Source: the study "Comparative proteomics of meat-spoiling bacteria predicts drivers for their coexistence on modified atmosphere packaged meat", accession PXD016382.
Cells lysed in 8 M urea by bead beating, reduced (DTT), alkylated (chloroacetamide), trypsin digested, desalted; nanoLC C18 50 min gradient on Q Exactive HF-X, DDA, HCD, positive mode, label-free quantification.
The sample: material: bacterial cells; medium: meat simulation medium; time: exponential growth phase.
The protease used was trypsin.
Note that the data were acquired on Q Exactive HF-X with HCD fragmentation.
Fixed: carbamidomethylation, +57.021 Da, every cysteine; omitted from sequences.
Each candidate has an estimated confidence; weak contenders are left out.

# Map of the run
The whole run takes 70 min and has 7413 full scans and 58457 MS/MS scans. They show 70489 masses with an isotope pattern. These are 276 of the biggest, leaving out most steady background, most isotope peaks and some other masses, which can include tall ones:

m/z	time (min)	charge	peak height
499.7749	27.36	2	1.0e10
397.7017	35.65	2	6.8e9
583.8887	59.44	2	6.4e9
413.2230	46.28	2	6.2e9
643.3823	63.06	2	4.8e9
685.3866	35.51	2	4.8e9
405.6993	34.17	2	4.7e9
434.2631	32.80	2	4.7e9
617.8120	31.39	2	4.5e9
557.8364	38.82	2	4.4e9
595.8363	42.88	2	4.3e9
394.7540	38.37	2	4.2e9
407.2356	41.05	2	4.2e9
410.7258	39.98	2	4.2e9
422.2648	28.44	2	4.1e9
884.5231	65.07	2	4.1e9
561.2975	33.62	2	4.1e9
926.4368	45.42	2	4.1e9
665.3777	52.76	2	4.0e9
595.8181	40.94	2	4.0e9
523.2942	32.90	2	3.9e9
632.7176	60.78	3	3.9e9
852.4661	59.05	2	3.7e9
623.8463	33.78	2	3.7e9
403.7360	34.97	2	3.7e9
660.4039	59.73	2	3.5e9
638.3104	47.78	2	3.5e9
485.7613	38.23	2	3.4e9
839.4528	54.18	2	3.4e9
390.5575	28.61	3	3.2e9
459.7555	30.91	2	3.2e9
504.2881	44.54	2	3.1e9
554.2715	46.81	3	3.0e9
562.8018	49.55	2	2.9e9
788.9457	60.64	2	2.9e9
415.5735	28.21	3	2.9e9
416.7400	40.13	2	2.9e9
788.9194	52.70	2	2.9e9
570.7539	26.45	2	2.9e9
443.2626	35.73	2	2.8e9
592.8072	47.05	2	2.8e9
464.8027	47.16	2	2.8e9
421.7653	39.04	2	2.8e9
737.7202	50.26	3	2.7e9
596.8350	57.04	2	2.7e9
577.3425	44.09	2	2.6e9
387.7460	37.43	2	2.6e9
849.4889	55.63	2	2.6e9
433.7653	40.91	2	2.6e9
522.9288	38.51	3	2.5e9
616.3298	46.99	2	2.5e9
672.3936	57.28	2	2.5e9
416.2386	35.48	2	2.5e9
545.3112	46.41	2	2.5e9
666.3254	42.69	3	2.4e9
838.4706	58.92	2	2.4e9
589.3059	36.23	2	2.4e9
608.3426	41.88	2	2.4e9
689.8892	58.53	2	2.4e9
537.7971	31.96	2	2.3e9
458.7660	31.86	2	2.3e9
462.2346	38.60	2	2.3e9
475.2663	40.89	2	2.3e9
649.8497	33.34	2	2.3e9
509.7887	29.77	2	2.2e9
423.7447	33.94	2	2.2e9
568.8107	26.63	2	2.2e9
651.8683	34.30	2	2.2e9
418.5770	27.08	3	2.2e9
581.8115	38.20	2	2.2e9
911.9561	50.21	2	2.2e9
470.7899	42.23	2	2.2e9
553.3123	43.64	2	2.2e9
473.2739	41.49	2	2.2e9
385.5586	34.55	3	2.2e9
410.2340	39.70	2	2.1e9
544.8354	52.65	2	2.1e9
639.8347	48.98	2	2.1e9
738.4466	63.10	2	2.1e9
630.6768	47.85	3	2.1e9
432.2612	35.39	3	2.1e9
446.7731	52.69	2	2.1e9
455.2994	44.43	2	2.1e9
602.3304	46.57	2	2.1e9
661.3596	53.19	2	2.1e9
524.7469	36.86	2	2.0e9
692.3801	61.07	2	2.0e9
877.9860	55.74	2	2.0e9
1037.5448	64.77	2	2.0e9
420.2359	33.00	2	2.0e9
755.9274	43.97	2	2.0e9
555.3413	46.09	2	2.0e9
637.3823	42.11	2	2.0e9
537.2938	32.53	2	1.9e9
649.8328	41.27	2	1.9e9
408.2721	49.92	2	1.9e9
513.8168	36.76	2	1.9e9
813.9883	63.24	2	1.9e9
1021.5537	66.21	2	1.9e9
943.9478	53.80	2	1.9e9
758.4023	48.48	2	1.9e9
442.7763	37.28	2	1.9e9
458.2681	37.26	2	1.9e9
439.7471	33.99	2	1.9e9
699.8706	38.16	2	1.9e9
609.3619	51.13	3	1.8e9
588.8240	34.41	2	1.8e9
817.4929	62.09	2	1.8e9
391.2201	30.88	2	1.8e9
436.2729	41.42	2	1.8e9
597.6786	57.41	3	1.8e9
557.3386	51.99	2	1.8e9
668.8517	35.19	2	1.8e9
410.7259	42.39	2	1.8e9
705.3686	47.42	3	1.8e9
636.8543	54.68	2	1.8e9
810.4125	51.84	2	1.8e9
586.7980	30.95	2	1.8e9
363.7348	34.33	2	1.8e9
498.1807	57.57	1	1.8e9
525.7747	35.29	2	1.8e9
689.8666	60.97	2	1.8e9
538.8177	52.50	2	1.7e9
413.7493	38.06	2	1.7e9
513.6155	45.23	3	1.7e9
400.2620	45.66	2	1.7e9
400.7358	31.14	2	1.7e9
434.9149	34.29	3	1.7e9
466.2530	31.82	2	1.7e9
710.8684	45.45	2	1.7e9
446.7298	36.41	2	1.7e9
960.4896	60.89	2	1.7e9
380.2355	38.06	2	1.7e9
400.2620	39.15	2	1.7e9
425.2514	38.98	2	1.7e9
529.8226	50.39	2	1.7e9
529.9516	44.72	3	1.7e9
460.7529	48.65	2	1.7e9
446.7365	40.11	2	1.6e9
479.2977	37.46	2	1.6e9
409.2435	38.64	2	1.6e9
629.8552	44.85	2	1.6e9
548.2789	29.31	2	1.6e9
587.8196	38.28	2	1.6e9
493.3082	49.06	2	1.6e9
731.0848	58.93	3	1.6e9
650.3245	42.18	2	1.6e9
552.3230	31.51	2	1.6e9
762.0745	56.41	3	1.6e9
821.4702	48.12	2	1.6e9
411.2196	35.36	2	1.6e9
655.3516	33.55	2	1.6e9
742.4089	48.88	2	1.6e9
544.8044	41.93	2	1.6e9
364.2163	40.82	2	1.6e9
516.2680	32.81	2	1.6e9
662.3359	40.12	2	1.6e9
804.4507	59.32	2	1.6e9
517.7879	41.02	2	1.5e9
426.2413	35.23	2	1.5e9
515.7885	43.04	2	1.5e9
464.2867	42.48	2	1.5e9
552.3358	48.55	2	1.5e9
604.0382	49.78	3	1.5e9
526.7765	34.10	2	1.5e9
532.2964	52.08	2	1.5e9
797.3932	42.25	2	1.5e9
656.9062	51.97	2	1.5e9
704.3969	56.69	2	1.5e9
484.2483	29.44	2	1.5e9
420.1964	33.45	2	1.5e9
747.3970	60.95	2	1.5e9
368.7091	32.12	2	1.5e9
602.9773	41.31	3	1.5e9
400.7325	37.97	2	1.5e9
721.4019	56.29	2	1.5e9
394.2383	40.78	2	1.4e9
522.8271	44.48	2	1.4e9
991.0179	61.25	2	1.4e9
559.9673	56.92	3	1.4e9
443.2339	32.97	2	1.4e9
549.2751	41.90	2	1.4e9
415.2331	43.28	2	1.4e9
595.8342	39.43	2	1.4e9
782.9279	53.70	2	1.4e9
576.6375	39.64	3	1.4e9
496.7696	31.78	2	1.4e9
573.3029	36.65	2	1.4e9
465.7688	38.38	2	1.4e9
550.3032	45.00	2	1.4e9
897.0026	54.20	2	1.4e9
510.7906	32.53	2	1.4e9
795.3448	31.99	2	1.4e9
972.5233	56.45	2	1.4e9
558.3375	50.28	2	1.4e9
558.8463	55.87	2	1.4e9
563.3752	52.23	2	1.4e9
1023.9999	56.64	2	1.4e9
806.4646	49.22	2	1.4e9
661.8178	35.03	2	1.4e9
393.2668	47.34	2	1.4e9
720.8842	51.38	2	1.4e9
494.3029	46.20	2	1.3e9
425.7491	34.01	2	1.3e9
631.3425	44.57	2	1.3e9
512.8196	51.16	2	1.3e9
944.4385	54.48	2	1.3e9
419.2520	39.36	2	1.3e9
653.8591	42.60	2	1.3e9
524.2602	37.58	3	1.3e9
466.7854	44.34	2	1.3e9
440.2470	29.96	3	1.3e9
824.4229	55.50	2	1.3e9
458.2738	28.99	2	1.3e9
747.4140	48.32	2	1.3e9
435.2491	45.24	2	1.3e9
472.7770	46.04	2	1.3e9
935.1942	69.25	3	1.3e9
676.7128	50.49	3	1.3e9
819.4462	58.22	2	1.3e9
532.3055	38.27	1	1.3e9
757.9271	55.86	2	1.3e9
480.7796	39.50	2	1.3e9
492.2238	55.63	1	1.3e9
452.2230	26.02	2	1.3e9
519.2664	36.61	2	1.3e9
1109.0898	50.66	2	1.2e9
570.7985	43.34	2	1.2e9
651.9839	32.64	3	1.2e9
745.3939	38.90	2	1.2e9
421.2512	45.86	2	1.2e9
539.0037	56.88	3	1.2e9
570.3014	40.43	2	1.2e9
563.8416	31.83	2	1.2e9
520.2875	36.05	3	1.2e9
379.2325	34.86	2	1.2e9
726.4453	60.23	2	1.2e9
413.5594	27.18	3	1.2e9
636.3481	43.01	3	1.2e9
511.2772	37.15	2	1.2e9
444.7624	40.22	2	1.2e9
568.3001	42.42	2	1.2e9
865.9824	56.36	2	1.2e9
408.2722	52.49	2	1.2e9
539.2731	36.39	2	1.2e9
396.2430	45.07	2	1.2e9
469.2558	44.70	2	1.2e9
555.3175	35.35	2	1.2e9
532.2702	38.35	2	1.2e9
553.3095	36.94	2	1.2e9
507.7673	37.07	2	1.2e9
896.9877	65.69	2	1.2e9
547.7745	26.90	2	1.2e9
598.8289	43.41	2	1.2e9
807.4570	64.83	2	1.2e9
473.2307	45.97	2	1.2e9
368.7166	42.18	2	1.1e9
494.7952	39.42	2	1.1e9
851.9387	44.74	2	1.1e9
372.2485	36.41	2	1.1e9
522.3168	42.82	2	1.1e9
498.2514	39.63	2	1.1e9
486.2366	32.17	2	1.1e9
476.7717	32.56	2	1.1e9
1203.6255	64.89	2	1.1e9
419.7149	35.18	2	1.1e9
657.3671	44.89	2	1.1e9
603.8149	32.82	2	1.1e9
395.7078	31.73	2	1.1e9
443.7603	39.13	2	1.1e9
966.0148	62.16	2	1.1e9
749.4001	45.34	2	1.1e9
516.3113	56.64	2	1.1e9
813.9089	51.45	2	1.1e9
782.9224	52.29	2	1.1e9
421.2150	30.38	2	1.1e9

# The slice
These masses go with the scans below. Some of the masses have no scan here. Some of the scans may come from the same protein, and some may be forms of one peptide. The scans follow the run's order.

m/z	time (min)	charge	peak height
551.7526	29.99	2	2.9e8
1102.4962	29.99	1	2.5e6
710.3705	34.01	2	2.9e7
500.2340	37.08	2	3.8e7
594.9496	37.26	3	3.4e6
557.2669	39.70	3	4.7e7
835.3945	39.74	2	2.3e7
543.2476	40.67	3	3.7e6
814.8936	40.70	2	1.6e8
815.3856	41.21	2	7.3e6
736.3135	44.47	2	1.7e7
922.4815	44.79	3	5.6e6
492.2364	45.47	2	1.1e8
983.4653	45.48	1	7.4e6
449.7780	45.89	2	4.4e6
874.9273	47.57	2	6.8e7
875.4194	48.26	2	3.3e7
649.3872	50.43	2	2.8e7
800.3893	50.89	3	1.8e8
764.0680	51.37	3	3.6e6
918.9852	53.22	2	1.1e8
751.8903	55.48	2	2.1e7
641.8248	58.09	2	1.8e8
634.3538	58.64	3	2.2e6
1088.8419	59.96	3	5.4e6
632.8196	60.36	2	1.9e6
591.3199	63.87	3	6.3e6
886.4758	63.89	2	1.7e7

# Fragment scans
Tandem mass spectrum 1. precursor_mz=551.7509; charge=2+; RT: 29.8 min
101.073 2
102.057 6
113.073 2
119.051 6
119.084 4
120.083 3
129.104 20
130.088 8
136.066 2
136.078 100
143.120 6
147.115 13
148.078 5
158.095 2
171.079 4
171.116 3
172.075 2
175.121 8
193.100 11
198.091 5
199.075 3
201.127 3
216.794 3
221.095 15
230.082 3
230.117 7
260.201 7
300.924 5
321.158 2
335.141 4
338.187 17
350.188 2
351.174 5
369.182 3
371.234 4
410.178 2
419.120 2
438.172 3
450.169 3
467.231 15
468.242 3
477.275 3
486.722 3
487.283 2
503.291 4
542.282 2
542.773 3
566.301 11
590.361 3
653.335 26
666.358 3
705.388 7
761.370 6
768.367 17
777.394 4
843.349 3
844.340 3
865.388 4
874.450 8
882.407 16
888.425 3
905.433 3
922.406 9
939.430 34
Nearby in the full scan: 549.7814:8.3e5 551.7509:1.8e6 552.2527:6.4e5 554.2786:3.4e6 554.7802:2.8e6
Best match: YGNDSVEYR
Estimated probability: 99%
Could also be: none
Fragment matches:
ion	m/z
Imm-Y	136.078
y8	939.430
y5	653.335
y2	338.187
y6	768.367
y7	882.407
y3	467.231
b2	221.095
y4	566.301
a2	193.100
y8-NH3	922.406
y1	175.121
Imm-E	102.057
y7-NH3	865.388
b3	335.141
b4	450.169
int. ND	230.082
int. GN	172.075
y1-NH3	158.095
y2-NH3	321.158

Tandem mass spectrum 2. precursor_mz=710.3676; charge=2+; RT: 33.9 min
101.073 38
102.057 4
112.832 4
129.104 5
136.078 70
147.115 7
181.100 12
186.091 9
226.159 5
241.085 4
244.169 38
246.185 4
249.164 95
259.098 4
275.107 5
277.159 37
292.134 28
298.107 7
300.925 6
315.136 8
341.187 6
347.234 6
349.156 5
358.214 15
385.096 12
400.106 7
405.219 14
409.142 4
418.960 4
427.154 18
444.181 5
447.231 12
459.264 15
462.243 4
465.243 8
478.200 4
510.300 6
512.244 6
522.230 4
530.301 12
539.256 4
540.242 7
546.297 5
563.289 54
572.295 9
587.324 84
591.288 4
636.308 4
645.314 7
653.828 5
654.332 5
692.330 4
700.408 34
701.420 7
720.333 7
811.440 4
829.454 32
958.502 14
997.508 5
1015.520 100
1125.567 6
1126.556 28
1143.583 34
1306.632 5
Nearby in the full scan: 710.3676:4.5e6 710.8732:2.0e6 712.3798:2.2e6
Best match: IYQGEEIGATNPK
Estimated probability: 99%
Could also be: none
Fragment matches:
ion	m/z
y10	1015.520
a2	249.164
y6	587.324
Imm-Y	136.078
y11-H2O²⁺	563.289
Imm-Q	101.073
y2	244.169
b2	277.159
y7	700.408
y11	1143.583
y8	829.454
y11-NH3	1126.556
int. YQ	292.134
y3	358.214
y4	459.264
b3	405.219
y9	958.502
y5	530.301
int. QG	186.091
y11²⁺	572.295
int. QGE	315.136
y12-NH3²⁺	645.314
y1	147.115
b6	720.333
y11-H2O	1125.567
y3-NH3	341.187
int. QGEE	444.181
y12²⁺ isotope	654.332
y10-H2O	997.508
y12²⁺	653.828
y1-H2O	129.104
y2-H2O	226.159
int. YQG	349.156
int. EE	259.098
b4	462.243
b5	591.288
int. YQGE	478.200
int. EE-H2O	241.085
Imm-E	102.057
y8-H2O	811.440

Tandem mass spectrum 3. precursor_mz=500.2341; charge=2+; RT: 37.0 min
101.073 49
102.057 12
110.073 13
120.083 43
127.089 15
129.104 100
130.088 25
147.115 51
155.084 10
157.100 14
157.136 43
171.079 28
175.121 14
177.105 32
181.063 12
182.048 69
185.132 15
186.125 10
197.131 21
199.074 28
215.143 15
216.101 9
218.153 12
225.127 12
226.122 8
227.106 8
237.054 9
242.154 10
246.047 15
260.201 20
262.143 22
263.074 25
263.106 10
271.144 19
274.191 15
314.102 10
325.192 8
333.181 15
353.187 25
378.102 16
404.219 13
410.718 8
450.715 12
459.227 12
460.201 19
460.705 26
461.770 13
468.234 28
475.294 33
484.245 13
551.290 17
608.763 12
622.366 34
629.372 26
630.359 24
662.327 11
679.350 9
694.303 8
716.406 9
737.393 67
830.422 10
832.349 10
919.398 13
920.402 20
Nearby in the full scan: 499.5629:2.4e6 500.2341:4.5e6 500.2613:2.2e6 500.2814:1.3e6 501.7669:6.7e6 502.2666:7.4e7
Best match: DM[Oxidation]DFSQLK
Estimated probability: 99%
Could also be: none
Fragment matches:
ion	m/z
y1-H2O	129.104
y6	737.393
y1	147.115
Imm-Q	101.073
Imm-F	120.083
y5	622.366
y4	475.294
parent-CH4SO²⁺	468.234
b2-CH4SO	199.074
b2	263.074
y1-NH3	130.088
y2	260.201
b3	378.102
b3-CH4SO	314.102

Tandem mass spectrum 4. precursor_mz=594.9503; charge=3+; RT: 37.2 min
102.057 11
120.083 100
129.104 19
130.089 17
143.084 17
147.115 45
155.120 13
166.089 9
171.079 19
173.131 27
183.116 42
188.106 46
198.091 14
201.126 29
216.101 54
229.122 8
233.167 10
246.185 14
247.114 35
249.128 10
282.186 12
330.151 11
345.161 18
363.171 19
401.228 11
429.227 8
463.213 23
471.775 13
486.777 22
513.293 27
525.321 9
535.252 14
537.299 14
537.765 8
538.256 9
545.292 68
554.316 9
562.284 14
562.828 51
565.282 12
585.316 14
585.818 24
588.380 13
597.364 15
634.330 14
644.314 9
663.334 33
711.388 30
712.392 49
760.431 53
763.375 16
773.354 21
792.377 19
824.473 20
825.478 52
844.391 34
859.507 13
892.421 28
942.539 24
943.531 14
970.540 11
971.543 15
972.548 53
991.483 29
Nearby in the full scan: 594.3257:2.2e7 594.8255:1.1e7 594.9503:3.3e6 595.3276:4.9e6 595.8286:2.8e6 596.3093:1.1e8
Best match: EGRTEAEAFETVCQR
Estimated probability: 90%
Could also be: none
Fragment matches:
ion	m/z
Imm-F	120.083
b8	844.391
y5	663.334
y3	463.213
b7	773.354
y6	792.377
y4	562.284
a1	102.057
b6	644.314
Likely also present: NTFIDAHQIK (2+), giving y1 147.115, b2 216.101, b3 363.171, y4 525.321, y6 711.388, y7 824.473, y8 971.543

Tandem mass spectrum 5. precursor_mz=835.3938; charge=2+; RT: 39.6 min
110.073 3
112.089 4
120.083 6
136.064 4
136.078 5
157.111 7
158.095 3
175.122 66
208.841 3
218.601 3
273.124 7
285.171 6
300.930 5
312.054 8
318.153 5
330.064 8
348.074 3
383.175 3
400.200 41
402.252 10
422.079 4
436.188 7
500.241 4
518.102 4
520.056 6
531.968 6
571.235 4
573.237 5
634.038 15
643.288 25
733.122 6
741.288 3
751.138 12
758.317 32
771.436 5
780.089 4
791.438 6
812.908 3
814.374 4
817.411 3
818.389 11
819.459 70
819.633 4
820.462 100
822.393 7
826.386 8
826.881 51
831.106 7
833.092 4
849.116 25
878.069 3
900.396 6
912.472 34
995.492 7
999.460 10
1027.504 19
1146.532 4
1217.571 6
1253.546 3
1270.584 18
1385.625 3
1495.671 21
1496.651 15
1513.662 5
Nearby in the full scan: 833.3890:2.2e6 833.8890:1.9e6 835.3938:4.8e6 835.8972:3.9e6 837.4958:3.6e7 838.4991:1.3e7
Best match: RQDQDDAAVFAYDR
Estimated probability: 99%
Could also be: none
Fragment matches:
ion	m/z
y1	175.122
parent-NH3²⁺	826.881
b3	400.200
y8	912.472
b6	758.317
b5	643.288
b13	1495.671
y9	1027.504
y11	1270.584
y13-NH3	1496.651
b9	999.460
parent-H2O²⁺	826.386
y3-NH3	436.188
y2-NH3	273.124
y1-H2O	157.111
b2	285.171
b11	1217.571
b8	900.396
Imm-F	120.083
Imm-Y	136.078
y13	1513.662
b10	1146.532
b9²⁺	500.241
Imm-R-NH3	112.089
y1-NH3	158.095
y12	1385.625
b6-NH3	741.288
b3-NH3	383.175

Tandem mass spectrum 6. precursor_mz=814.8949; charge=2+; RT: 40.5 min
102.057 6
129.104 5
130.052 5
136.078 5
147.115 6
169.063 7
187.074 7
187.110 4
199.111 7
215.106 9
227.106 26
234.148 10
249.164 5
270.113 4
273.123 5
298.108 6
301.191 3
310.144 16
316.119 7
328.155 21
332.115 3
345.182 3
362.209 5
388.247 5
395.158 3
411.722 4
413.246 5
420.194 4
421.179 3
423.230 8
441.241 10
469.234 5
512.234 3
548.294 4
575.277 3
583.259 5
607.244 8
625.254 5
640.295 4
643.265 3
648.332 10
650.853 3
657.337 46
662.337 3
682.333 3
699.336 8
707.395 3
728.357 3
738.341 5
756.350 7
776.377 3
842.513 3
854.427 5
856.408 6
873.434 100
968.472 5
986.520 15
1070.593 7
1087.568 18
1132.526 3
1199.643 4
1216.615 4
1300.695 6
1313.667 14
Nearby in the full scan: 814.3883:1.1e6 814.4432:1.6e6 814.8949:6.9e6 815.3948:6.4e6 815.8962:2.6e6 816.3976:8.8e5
Best match: EGEPETLPNNWQSK
Estimated probability: 99%
Could also be: none
Fragment matches:
ion	m/z
y7	873.434
y11²⁺	657.337
int. EP	227.106
int. PET	328.155
y9	1087.568
int. PET-H2O	310.144
y8	986.520
y11	1313.667
int. PETL	441.241
y11-H2O²⁺	648.332
y2	234.148
int. EP-CO	199.111
b2-H2O	169.063
b3	316.119
b2	187.074
b7	756.350
a1	102.057
y1	147.115
y7-NH3	856.408
b3-H2O	298.108
y1-H2O	129.104
b7-H2O	738.341
b6-H2O	625.254
y3	362.209
int. PNNWQ	640.295
y4	548.294
y10	1216.615
b6	643.265
a7	728.357
int. PNNW	512.234
y5	662.337
y6	776.377
y3-NH3	345.182
b4-H2O	395.158

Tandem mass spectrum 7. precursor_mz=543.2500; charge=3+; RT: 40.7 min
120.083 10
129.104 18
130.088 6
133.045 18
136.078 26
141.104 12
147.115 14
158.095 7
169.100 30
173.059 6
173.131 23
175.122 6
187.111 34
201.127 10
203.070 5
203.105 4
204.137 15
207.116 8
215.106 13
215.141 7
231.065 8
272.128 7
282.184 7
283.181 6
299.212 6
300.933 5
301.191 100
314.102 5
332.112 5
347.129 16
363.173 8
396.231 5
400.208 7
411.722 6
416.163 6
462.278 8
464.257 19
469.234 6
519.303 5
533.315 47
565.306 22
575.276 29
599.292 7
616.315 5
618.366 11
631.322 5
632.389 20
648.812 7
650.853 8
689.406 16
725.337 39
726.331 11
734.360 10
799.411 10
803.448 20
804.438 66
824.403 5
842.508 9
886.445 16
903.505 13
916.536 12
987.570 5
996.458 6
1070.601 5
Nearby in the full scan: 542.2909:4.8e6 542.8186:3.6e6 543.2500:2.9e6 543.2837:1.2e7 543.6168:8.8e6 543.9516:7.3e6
Best match: DDTFPDDYVGDGRR
Estimated probability: 75%
Could also be: none of these (prob. 25%)
Fragment matches:
ion	m/z
y10²⁺	575.276
Imm-Y	136.078
Imm-F	120.083
b2	231.065
y1-NH3	158.095
y11²⁺	648.812
y8²⁺	469.234
y7²⁺	411.722
y1	175.122
a2	203.070
b3-H2O	314.102
b3	332.112
Likely also present: KGIYAVGDVCTYPGK (3+), giving y1 147.115, y2 204.137, b3 299.212, y3 301.191, b4 462.278, y4 464.257, b5 533.315, y5 565.306, b6 632.389, b7 689.406, y6 725.337, b8 804.438, b9 903.505, y9 996.458

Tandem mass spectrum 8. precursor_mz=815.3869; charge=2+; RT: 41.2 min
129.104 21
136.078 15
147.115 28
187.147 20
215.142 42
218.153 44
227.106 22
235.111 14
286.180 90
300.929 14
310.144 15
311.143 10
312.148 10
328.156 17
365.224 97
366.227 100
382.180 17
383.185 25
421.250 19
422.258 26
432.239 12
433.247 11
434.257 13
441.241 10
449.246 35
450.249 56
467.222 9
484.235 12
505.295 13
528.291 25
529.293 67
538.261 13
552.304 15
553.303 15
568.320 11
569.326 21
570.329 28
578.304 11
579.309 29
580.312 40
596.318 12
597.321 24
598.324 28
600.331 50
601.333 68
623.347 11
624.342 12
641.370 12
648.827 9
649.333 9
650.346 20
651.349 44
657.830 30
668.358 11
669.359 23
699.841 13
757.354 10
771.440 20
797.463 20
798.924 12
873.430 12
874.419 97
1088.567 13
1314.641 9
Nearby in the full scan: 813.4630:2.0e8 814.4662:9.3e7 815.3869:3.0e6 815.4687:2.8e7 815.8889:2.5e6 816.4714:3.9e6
Best match: unknown

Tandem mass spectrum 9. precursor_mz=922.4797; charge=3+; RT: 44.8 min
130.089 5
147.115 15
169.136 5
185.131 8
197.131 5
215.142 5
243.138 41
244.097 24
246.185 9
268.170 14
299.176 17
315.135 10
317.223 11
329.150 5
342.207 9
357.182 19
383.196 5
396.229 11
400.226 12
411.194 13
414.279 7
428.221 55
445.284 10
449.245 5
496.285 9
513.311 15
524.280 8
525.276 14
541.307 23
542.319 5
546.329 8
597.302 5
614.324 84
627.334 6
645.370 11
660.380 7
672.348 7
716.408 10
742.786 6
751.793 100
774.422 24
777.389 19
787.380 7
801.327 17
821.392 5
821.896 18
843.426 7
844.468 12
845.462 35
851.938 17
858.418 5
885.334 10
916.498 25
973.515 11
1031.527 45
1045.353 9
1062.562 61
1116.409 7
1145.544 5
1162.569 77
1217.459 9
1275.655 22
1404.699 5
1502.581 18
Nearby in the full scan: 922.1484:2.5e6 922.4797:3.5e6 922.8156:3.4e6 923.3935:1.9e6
Best match: unassigned

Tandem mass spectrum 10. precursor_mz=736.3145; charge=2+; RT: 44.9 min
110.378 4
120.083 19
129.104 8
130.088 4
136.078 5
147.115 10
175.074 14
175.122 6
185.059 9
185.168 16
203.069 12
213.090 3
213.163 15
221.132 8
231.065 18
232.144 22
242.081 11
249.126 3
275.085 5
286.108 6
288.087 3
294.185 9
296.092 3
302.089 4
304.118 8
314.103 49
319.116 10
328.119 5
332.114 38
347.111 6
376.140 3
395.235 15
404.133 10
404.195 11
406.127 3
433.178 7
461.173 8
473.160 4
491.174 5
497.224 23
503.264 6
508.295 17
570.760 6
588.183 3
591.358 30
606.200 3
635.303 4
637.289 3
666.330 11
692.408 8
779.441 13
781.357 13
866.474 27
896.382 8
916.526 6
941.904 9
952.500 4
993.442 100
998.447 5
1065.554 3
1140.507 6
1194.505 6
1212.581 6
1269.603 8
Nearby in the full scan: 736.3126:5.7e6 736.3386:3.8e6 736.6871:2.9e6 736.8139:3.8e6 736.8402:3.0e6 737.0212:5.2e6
Best match: DDTFPDDYVGDGR
Estimated probability: 99%
Could also be: none
Fragment matches:
ion	m/z
y9	993.442
b3-H2O	314.103
b3	332.114
y9²⁺	497.224
y2	232.144
Imm-F	120.083
b2	231.065
y7	781.357
a2	203.069
y6	666.330
y4	404.195
b4-H2O	461.173
int. TF-CO	221.132
y8	896.382
a3	304.118
y5	503.264
y10²⁺	570.760
y1	175.122
y10	1140.507
int. PDD	328.119
Imm-Y	136.078
int. PD	213.090
int. TF	249.126

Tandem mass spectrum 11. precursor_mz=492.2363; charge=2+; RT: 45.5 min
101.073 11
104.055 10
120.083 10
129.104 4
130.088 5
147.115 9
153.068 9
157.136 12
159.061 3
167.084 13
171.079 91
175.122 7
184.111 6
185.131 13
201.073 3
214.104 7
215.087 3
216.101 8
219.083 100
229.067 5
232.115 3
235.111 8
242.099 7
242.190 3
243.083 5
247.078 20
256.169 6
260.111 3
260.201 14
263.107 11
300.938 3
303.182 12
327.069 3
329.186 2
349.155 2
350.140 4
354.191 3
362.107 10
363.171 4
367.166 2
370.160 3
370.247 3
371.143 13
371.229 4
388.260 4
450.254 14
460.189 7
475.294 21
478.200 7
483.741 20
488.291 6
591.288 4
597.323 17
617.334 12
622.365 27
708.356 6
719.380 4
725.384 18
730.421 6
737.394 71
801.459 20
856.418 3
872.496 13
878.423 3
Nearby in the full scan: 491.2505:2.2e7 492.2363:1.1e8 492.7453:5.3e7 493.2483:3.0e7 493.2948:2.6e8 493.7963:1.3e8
Compared with scan 3, this peptide measures about 16.00 Da lighter. The peaks in common include that scan's y1, y2, y4, y5 and y6. Shifted by that mass: that scan's b2 to 247.078, b3 to 362.107.
Best match: DMDFSQLK
Estimated probability: 99%
Could also be: none
Fragment matches:
ion	m/z
a2	219.083
y6	737.394
y5	622.365
y4	475.294
b2	247.078
y2	260.201
int. DF	263.107
Imm-Q	101.073
b3	362.107
Imm-F	120.083
Imm-M	104.055
y1	147.115
int. SQ	216.101
int. FS	235.111
int. DFSQ	478.200
y1-NH3	130.088
b2-H2O	229.067
y1-H2O	129.104
y3	388.260
y6-H2O	719.380
int. FSQ	363.171
int. DFS	350.140
y2-H2O	242.190
int. SQL	329.186
Likely also present: QMQFFGAR (2+), giving y1 175.122, b2 260.111, y3 303.182, y4 450.254, y5 597.323, y6 725.384

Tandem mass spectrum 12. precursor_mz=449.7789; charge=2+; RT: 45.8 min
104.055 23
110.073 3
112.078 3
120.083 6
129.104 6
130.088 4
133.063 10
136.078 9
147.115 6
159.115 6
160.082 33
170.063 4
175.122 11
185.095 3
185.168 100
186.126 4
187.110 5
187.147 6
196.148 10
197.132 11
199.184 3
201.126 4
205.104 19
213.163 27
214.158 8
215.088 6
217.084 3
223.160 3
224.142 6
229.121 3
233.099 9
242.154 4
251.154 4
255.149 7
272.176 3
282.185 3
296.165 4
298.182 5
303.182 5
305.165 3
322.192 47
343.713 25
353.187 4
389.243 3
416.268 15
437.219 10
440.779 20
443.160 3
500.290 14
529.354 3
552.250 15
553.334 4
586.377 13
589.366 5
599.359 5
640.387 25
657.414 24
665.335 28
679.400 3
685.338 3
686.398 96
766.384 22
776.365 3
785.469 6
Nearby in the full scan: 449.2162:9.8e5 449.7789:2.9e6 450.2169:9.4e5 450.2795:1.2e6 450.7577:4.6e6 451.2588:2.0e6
Best match: not identified

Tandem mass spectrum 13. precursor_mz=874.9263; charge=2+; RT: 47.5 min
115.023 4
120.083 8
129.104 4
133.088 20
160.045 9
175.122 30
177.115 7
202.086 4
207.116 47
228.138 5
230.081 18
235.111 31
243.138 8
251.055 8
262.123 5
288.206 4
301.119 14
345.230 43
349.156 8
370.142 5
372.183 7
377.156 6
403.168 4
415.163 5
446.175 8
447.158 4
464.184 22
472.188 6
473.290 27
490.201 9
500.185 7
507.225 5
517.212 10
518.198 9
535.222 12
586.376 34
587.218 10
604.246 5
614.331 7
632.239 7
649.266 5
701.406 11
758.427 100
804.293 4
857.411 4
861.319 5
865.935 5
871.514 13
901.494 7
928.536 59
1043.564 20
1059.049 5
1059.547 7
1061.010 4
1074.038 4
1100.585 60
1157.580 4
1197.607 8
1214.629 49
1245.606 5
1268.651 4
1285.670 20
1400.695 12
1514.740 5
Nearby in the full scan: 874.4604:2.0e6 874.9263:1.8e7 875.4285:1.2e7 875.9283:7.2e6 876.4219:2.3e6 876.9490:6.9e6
Best match: SFNDANGDGIGDIQGIR
Estimated probability: 99%
Could also be: none
Fragment matches:
ion	m/z
y7	758.427
y11	1100.585
y9	928.536
y12	1214.629
a2	207.116
y3	345.230
y5	586.376
b2	235.111
y1	175.122
y4	473.290
b4	464.184
y10	1043.564
y13	1285.670
int. ND	230.081
int. NDA	301.119
y8	871.514
b5	535.222
y14	1400.695
y6	701.406
b5-H2O	517.212
b5-NH3	518.198
Imm-F	120.083
b4-H2O	446.175
b3	349.156
y12-NH3	1197.607
b6-NH3	632.239
int. GIG	228.138
int. NDAN	415.163
y15	1514.740
int. FN	262.123
a5	507.225
b9-NH3	861.319
b6	649.266
y2	288.206
y13-NH3	1268.651
b4-NH3	447.158
b8-NH3	804.293
int. ND-CO	202.086

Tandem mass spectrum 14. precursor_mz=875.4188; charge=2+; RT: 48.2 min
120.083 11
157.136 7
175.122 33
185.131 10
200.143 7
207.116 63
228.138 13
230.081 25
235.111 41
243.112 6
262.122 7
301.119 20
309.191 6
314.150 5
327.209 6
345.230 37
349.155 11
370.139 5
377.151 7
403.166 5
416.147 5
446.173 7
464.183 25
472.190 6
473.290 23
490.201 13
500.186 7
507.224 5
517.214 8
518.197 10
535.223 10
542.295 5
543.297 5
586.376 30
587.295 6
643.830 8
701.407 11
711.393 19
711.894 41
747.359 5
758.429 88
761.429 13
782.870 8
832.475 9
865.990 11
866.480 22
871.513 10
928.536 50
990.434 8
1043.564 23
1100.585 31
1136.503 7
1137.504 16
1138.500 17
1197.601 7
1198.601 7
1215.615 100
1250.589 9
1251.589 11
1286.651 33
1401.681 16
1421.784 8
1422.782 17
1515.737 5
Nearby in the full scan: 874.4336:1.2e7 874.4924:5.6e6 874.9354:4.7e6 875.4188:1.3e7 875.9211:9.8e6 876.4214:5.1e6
Against scan 13, this peptide measures about 0.99 Da heavier. Recurring here: scan 13's y4, y5, y6, y7, y8, y9, y10 and y11. Shifted by that mass: scan 13's y12 to 1215.615, y13 to 1286.651, y14 to 1401.681, y15 to 1515.737.
Best match: SFNDAN[Deamidated]GDGIGDIQGIR
Estimated probability: 99%
Could also be: none
Fragment matches:
ion	m/z
y12	1215.615
y7	758.429
a2	207.116
y9	928.536
b2	235.111
y3	345.230
y1	175.122
y13	1286.651
y11	1100.585
y5	586.376
b4	464.183
int. ND	230.081
y4	473.290
y10	1043.564
int. NDA	301.119
y14	1401.681
int. GIG	228.138
y6	701.407
b3	349.155
Imm-F	120.083
y8	871.513
b5-NH3	518.197
b5	535.223
b5-H2O	517.214
y13²⁺	643.830
int. FND	377.151
b4-H2O	446.173
y12-H2O isotope	1198.601
int. FN	262.122
y12-H2O	1197.601
y15	1515.737
a5	507.224
int. NDAN[Deamidated]	416.147

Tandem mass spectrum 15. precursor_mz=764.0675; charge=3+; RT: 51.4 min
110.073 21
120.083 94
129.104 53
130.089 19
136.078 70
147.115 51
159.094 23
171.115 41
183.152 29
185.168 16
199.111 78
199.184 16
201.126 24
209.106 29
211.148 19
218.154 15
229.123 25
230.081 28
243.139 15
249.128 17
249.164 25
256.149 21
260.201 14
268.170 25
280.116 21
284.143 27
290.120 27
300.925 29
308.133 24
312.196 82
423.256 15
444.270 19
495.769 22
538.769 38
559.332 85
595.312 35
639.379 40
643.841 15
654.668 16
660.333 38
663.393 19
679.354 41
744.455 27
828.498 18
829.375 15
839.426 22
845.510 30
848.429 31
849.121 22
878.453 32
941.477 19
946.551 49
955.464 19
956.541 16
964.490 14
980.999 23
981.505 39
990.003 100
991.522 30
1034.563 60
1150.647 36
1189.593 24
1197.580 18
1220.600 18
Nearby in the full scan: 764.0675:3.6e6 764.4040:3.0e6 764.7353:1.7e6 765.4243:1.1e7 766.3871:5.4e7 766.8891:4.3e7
Best match: TPIPWSSADNAGFTTGKPW[Oxidation]LK
Estimated probability: 70%
Could also be: none of these (prob. 30%)
Fragment matches:
ion	m/z
y18²⁺	990.003
Imm-F	120.083
y4	559.332
b3	312.196
b2	199.111
y1-H2O	129.104
y1	147.115
y8	946.551
a2	171.115
y18-H2O²⁺ isotope	981.505
y18³⁺	660.333
y10	1150.647
y16²⁺	848.429
y7	845.510
int. PI-CO	183.152
int. DN	230.081
int. PW	284.143
y6	744.455
Imm-W	159.094
y18-H2O²⁺	980.999
y16-H2O²⁺	839.426
int. PW-CO	256.149
y17²⁺	941.477
y1-NH3	130.089
y3-H2O	444.270
int. PI	211.148
b9	955.464
b12	1197.580
int. FT	249.128
y7²⁺	423.256
y2	260.201

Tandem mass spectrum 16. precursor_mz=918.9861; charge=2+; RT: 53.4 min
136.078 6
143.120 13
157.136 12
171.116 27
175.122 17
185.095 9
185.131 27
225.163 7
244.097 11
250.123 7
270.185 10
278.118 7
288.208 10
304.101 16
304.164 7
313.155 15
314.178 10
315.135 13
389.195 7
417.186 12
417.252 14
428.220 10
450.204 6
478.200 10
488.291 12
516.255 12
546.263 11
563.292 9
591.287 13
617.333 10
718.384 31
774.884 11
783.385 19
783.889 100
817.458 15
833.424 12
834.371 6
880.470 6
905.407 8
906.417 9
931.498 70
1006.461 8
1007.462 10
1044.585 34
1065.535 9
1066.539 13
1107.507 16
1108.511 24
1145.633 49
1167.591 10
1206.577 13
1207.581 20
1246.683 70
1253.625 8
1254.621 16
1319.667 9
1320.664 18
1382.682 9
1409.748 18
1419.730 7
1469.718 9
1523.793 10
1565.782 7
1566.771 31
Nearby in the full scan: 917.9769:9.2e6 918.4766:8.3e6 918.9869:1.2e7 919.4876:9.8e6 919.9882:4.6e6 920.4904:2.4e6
Best match: IAENYTTINVTEALER
Estimated probability: 99%
Could also be: none
Fragment matches:
ion	m/z
y11	1246.683
y8	931.498
y10	1145.633
y9	1044.585
y6	718.384
b2	185.131
y12	1409.748
y1	175.122
y7	817.458
y3	417.252
b5	591.287
int. AEN	315.135
y4	488.291
a2	157.136
int. AENY	478.200
b4	428.220
b3	314.178
y13	1523.793
y5	617.333
a5	563.292
y2	304.164
Imm-Y	136.078
Likely also present: GMDIVIVTTANTDEEAR (2+), giving b3 304.101, b4 417.186, b5 516.255, y7 834.371, y8 905.407, y9 1006.461, y10 1107.507, y11 1206.577, y12 1319.667

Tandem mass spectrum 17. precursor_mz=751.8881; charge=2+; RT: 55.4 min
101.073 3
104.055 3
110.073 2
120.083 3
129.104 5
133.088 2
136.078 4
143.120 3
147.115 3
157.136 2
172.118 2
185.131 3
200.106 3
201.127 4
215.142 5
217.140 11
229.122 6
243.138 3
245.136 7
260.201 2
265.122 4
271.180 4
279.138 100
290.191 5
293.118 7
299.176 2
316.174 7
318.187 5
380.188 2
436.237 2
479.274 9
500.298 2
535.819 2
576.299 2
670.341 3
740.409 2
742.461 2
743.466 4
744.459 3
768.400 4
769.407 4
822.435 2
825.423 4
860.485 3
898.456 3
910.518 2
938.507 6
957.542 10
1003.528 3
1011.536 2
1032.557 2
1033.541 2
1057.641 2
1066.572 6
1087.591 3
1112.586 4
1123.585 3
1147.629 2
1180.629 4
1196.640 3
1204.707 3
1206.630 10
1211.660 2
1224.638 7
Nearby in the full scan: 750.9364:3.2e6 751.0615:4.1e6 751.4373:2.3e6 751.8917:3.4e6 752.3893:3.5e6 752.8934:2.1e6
Best match: MLALAMHGLQGTPY
Estimated probability: 99%
Could also be: none
Fragment matches:
ion	m/z
y2	279.138
a2	217.140
b12-H2O	1206.630
b12	1224.638
b2	245.136
b3	316.174
b9	938.507
b10	1066.572
Imm-Y	136.078
b8	825.423
b7	768.400
b11	1123.585
Imm-Q	101.073
int. LA	185.131
a12	1196.640
Imm-M	104.055
int. GLQ	299.176
int. LA-CO	157.136
Imm-H	110.073
a9	910.518
b5	500.298
a7	740.409
int. HGLQ	436.237
y3	380.188

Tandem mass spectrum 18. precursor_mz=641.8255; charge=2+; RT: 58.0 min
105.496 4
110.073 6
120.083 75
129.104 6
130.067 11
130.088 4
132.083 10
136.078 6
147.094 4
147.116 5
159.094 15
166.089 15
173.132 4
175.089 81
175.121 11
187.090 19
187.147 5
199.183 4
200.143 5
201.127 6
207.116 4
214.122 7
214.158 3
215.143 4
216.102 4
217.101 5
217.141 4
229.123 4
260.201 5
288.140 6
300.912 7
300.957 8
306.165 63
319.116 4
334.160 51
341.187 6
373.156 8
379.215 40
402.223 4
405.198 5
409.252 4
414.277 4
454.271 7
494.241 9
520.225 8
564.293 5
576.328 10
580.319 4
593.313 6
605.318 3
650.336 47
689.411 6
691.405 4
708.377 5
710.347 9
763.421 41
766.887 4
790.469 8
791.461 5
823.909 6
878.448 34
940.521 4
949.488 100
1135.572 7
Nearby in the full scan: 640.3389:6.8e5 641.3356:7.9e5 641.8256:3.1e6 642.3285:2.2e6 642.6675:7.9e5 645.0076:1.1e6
Best match: FWADLGVDGFR
Estimated probability: 99%
Could also be: none
Fragment matches:
ion	m/z
y9	949.488
Imm-F	120.083
a2	306.165
b2	334.160
y6	650.336
y7	763.421
y3	379.215
y8	878.448
Imm-W	159.094
y1	175.121
y4	494.241
int. WAD	373.156
b4	520.225
y10	1135.572
int. DL-CO	201.127
y5	593.313
b3	405.198
int. DL	229.123

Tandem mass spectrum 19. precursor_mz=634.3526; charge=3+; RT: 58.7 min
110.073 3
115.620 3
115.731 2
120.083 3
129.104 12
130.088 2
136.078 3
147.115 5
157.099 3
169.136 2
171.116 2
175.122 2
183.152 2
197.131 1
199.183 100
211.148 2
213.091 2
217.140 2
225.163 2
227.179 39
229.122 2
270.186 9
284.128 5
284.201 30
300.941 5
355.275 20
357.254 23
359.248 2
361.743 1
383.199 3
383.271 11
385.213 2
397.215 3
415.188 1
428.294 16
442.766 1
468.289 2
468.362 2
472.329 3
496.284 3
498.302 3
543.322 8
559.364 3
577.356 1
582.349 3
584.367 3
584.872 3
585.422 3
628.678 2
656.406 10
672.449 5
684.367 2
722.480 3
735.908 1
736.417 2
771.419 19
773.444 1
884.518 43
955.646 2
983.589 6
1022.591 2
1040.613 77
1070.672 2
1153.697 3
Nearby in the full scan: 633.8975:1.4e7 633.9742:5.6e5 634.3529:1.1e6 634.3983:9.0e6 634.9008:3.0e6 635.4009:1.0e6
Best match: unidentified

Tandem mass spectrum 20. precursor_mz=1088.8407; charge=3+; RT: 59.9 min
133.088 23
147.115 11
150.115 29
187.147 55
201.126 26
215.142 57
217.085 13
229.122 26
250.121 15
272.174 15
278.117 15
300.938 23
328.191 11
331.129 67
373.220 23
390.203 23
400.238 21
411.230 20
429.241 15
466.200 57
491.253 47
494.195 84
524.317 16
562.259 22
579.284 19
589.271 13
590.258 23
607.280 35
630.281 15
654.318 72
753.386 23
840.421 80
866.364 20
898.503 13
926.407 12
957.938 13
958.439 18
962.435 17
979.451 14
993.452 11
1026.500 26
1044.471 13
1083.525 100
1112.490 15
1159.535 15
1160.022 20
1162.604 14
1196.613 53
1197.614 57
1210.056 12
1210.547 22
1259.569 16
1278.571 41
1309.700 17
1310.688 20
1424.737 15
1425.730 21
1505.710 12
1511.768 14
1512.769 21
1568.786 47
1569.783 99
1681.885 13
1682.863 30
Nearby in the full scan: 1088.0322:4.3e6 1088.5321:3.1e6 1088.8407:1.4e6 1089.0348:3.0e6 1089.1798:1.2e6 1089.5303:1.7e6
Best match: TLLSDWQTGM[Oxidation]QAGGGWNALFWCNHDQPR as its M+2 isotope
Estimated probability: 65%
Could also be: TLLSDWQTGM[Oxidation]Q[Deamidated]AGGGWNALFWCNHDQPR as its M+1 isotope (prob. 10%); TLLSDWQ[Deamidated]TGM[Oxidation]QAGGGWNALFWCNHDQPR as its M+1 isotope (prob. 5%); none of these (prob. 20%)
Fragment matches under the best match:
ion	m/z
b2	215.142
a2	187.147
y21²⁺ isotope	1210.547
y3	400.238
y16²⁺ isotope	958.439
b11-H2O	1259.569
y9²⁺	630.281
y8	1112.490
y2	272.174
y20²⁺	1159.535
y16²⁺	957.938
y21²⁺	1210.056
y7	926.407
y17²⁺	993.452

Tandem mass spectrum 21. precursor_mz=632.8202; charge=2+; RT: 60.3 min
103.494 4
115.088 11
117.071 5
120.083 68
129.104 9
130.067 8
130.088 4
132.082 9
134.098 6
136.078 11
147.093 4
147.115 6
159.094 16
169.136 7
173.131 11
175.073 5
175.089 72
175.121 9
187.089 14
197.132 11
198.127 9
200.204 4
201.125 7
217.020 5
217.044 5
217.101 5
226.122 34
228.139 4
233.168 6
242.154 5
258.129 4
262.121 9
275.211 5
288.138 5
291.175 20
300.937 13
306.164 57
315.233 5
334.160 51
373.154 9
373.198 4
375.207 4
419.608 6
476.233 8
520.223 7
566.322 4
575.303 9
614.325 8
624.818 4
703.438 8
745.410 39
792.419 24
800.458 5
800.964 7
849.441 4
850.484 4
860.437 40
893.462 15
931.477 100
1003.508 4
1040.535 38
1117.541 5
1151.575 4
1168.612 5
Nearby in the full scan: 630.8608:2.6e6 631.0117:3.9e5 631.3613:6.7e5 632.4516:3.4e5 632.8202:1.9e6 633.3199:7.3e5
Relative to scan 18, the neutral mass is about 18.01 Da lighter. Recurring here: scan 18's b2, b4 and y1. Shifted by that mass: scan 18's y4 to 476.233, y5 to 575.303, y7 to 745.410, y8 to 860.437, y9 to 931.477.
Best match: FWADLGVD[Dehydrated]GFR
Estimated probability: 85%
Could also be: none of these (prob. 15%)
Fragment matches:
ion	m/z
y9	931.477
Imm-F	120.083
a2	306.164
b2	334.160
y8	860.437
y7	745.410
Imm-W	159.094
y1	175.121
y5	575.303
int. WAD	373.154
y4	476.233
b4	520.223
int. WA	258.129

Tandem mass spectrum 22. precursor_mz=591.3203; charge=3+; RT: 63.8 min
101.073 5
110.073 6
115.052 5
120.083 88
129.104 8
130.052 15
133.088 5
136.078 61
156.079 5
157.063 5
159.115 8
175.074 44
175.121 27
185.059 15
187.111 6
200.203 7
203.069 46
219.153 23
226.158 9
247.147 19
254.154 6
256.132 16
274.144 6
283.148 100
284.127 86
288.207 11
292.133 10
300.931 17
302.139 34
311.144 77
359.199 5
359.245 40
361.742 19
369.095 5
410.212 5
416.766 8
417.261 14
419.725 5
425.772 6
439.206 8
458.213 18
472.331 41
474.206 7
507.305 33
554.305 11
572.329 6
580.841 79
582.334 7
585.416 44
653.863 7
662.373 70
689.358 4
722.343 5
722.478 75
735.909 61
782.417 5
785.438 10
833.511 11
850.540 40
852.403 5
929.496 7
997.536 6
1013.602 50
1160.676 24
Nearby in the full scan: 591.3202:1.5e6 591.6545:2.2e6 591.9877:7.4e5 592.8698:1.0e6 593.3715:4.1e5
Best match: DSVFYFYQHLIALR
Estimated probability: 99%
Could also be: none
Fragment matches:
ion	m/z
int. FY-CO	283.148
Imm-F	120.083
b3-H2O	284.127
y9²⁺	580.841
int. FY	311.144
y6	722.478
y10²⁺	662.373
y11²⁺	735.909
Imm-Y	136.078
y8	1013.602
b2	203.069
y5	585.416
a2	175.074
y4	472.331
y7	850.540
y3	359.245
b3	302.139
y8²⁺	507.305
y1	175.121
y9	1160.676
int. VF-CO	219.153
int. VF	247.147
y6²⁺	361.742
int. FYF	458.213
b2-H2O	185.059
y7-NH3²⁺	417.261
y2	288.207
y7-NH3	833.511
int. YQ	292.133
y12²⁺	785.438
int. SV-CO	159.115
int. FYQ	439.206
y10-NH3²⁺	653.863
int. YFY	474.206
a3	274.144
y9-NH3²⁺	572.329
Imm-H	110.073
y7²⁺	425.772
int. SV	187.111
Imm-Q	101.073
int. VFY	410.212

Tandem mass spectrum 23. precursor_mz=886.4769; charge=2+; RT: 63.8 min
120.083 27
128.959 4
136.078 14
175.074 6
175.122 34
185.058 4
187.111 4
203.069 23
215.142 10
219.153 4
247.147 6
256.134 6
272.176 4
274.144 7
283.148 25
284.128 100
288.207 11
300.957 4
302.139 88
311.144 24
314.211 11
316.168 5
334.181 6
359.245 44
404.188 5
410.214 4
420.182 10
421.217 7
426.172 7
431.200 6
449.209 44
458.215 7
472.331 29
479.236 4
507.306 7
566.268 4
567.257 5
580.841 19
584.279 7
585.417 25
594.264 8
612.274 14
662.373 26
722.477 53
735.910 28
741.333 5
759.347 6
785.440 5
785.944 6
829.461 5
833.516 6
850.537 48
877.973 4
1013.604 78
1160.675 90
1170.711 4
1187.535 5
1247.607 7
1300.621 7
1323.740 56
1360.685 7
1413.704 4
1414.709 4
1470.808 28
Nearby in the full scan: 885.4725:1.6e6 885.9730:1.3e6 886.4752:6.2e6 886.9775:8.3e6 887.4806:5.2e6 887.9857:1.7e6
Same neutral mass as scan 22, at another charge and at about the same time. Recurring here: scan 22's y7, y8, y8²⁺, y9, y9²⁺, y10²⁺, y11²⁺ and y12²⁺.
Best match: DSVFYFYQHLIALR
Estimated probability: 99%
Could also be: none
Fragment matches:
ion	m/z
b3-H2O	284.128
y9	1160.675
b3	302.139
y8	1013.604
y10	1323.740
y6	722.477
y7	850.537
b4	449.209
y3	359.245
y1	175.122
y4	472.331
y11²⁺	735.910
y11	1470.808
Imm-F	120.083
y10²⁺	662.373
int. FY-CO	283.148
y5	585.417
int. FY	311.144
b2	203.069
y9²⁺	580.841
b5	612.274
Imm-Y	136.078
y2	288.207
b9²⁺	594.264
int. FYF	458.215
a4	421.217
b10	1300.621
a3	274.144
a5	584.279
y8²⁺	507.306
b4-H2O	431.200
int. VF	247.147
int. SVF	334.181
a2	175.074
y12²⁺ isotope	785.944
b6	759.347
y7-NH3	833.516
b6-H2O	741.333
b9	1187.535
y12²⁺	785.440
int. SVF-H2O	316.168
int. VF-CO	219.153
b11 isotope	1414.709
int. VFY	410.214
b2-H2O	185.058
int. SV	187.111
b11	1413.704

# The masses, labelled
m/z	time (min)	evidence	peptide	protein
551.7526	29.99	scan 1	YGNDSVEYR	treC
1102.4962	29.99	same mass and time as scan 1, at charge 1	YGNDSVEYR	treC
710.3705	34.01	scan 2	IYQGEEIGATNPK	treC
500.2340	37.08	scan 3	DM[Oxidation]DFSQLK	treC
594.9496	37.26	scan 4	EGRTEAEAFETVCQR	treC
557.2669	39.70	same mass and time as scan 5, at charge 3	RQDQDDAAVFAYDR	treC
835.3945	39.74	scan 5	RQDQDDAAVFAYDR	treC
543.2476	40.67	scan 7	DDTFPDDYVGDGRR (uncertain)	treC, if the peptide is right
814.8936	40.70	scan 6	EGEPETLPNNWQSK	treC
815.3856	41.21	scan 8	unassigned	-
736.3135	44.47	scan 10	DDTFPDDYVGDGR	treC
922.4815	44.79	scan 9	unassigned	-
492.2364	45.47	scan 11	DMDFSQLK	treC
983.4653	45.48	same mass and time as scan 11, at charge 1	DMDFSQLK	treC
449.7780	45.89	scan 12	unassigned	-
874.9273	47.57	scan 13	SFNDANGDGIGDIQGIR	treC
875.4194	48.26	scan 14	SFNDAN[Deamidated]GDGIGDIQGIR	treC
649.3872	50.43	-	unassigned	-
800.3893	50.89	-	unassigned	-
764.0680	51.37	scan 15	TPIPWSSADNAGFTTGKPW[Oxidation]LK (uncertain)	treC, if the peptide is right
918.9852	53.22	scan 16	IAENYTTINVTEALER	treC
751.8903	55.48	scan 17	MLALAMHGLQGTPY	treC
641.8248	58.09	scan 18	FWADLGVDGFR	treC
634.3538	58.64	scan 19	unassigned	-
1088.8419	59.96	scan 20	TLLSDWQTGM[Oxidation]QAGGGWNALFWCNHDQPR as its M+2 isotope (uncertain)	treC
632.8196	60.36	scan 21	FWADLGVD[Dehydrated]GFR	treC
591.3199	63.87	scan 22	DSVFYFYQHLIALR	treC
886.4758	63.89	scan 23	DSVFYFYQHLIALR	treC

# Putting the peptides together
- Scans 1, 2, 3, 4, 5, 6, 10, 11, 13, 14, 16, 17, 18, 20, 21, 22 and 23: 13 peptides of Alpha,alpha-phosphotrehalase (treC, A0A1D2LT62). These scans cover residues 18-34, 130-143, 187-197, 207-219, 293-328, 333-341, 347-373, 395-409, 437-452, 454-467 and 480-493 of its 556 residues. Scans 7 and 15 may belong here too.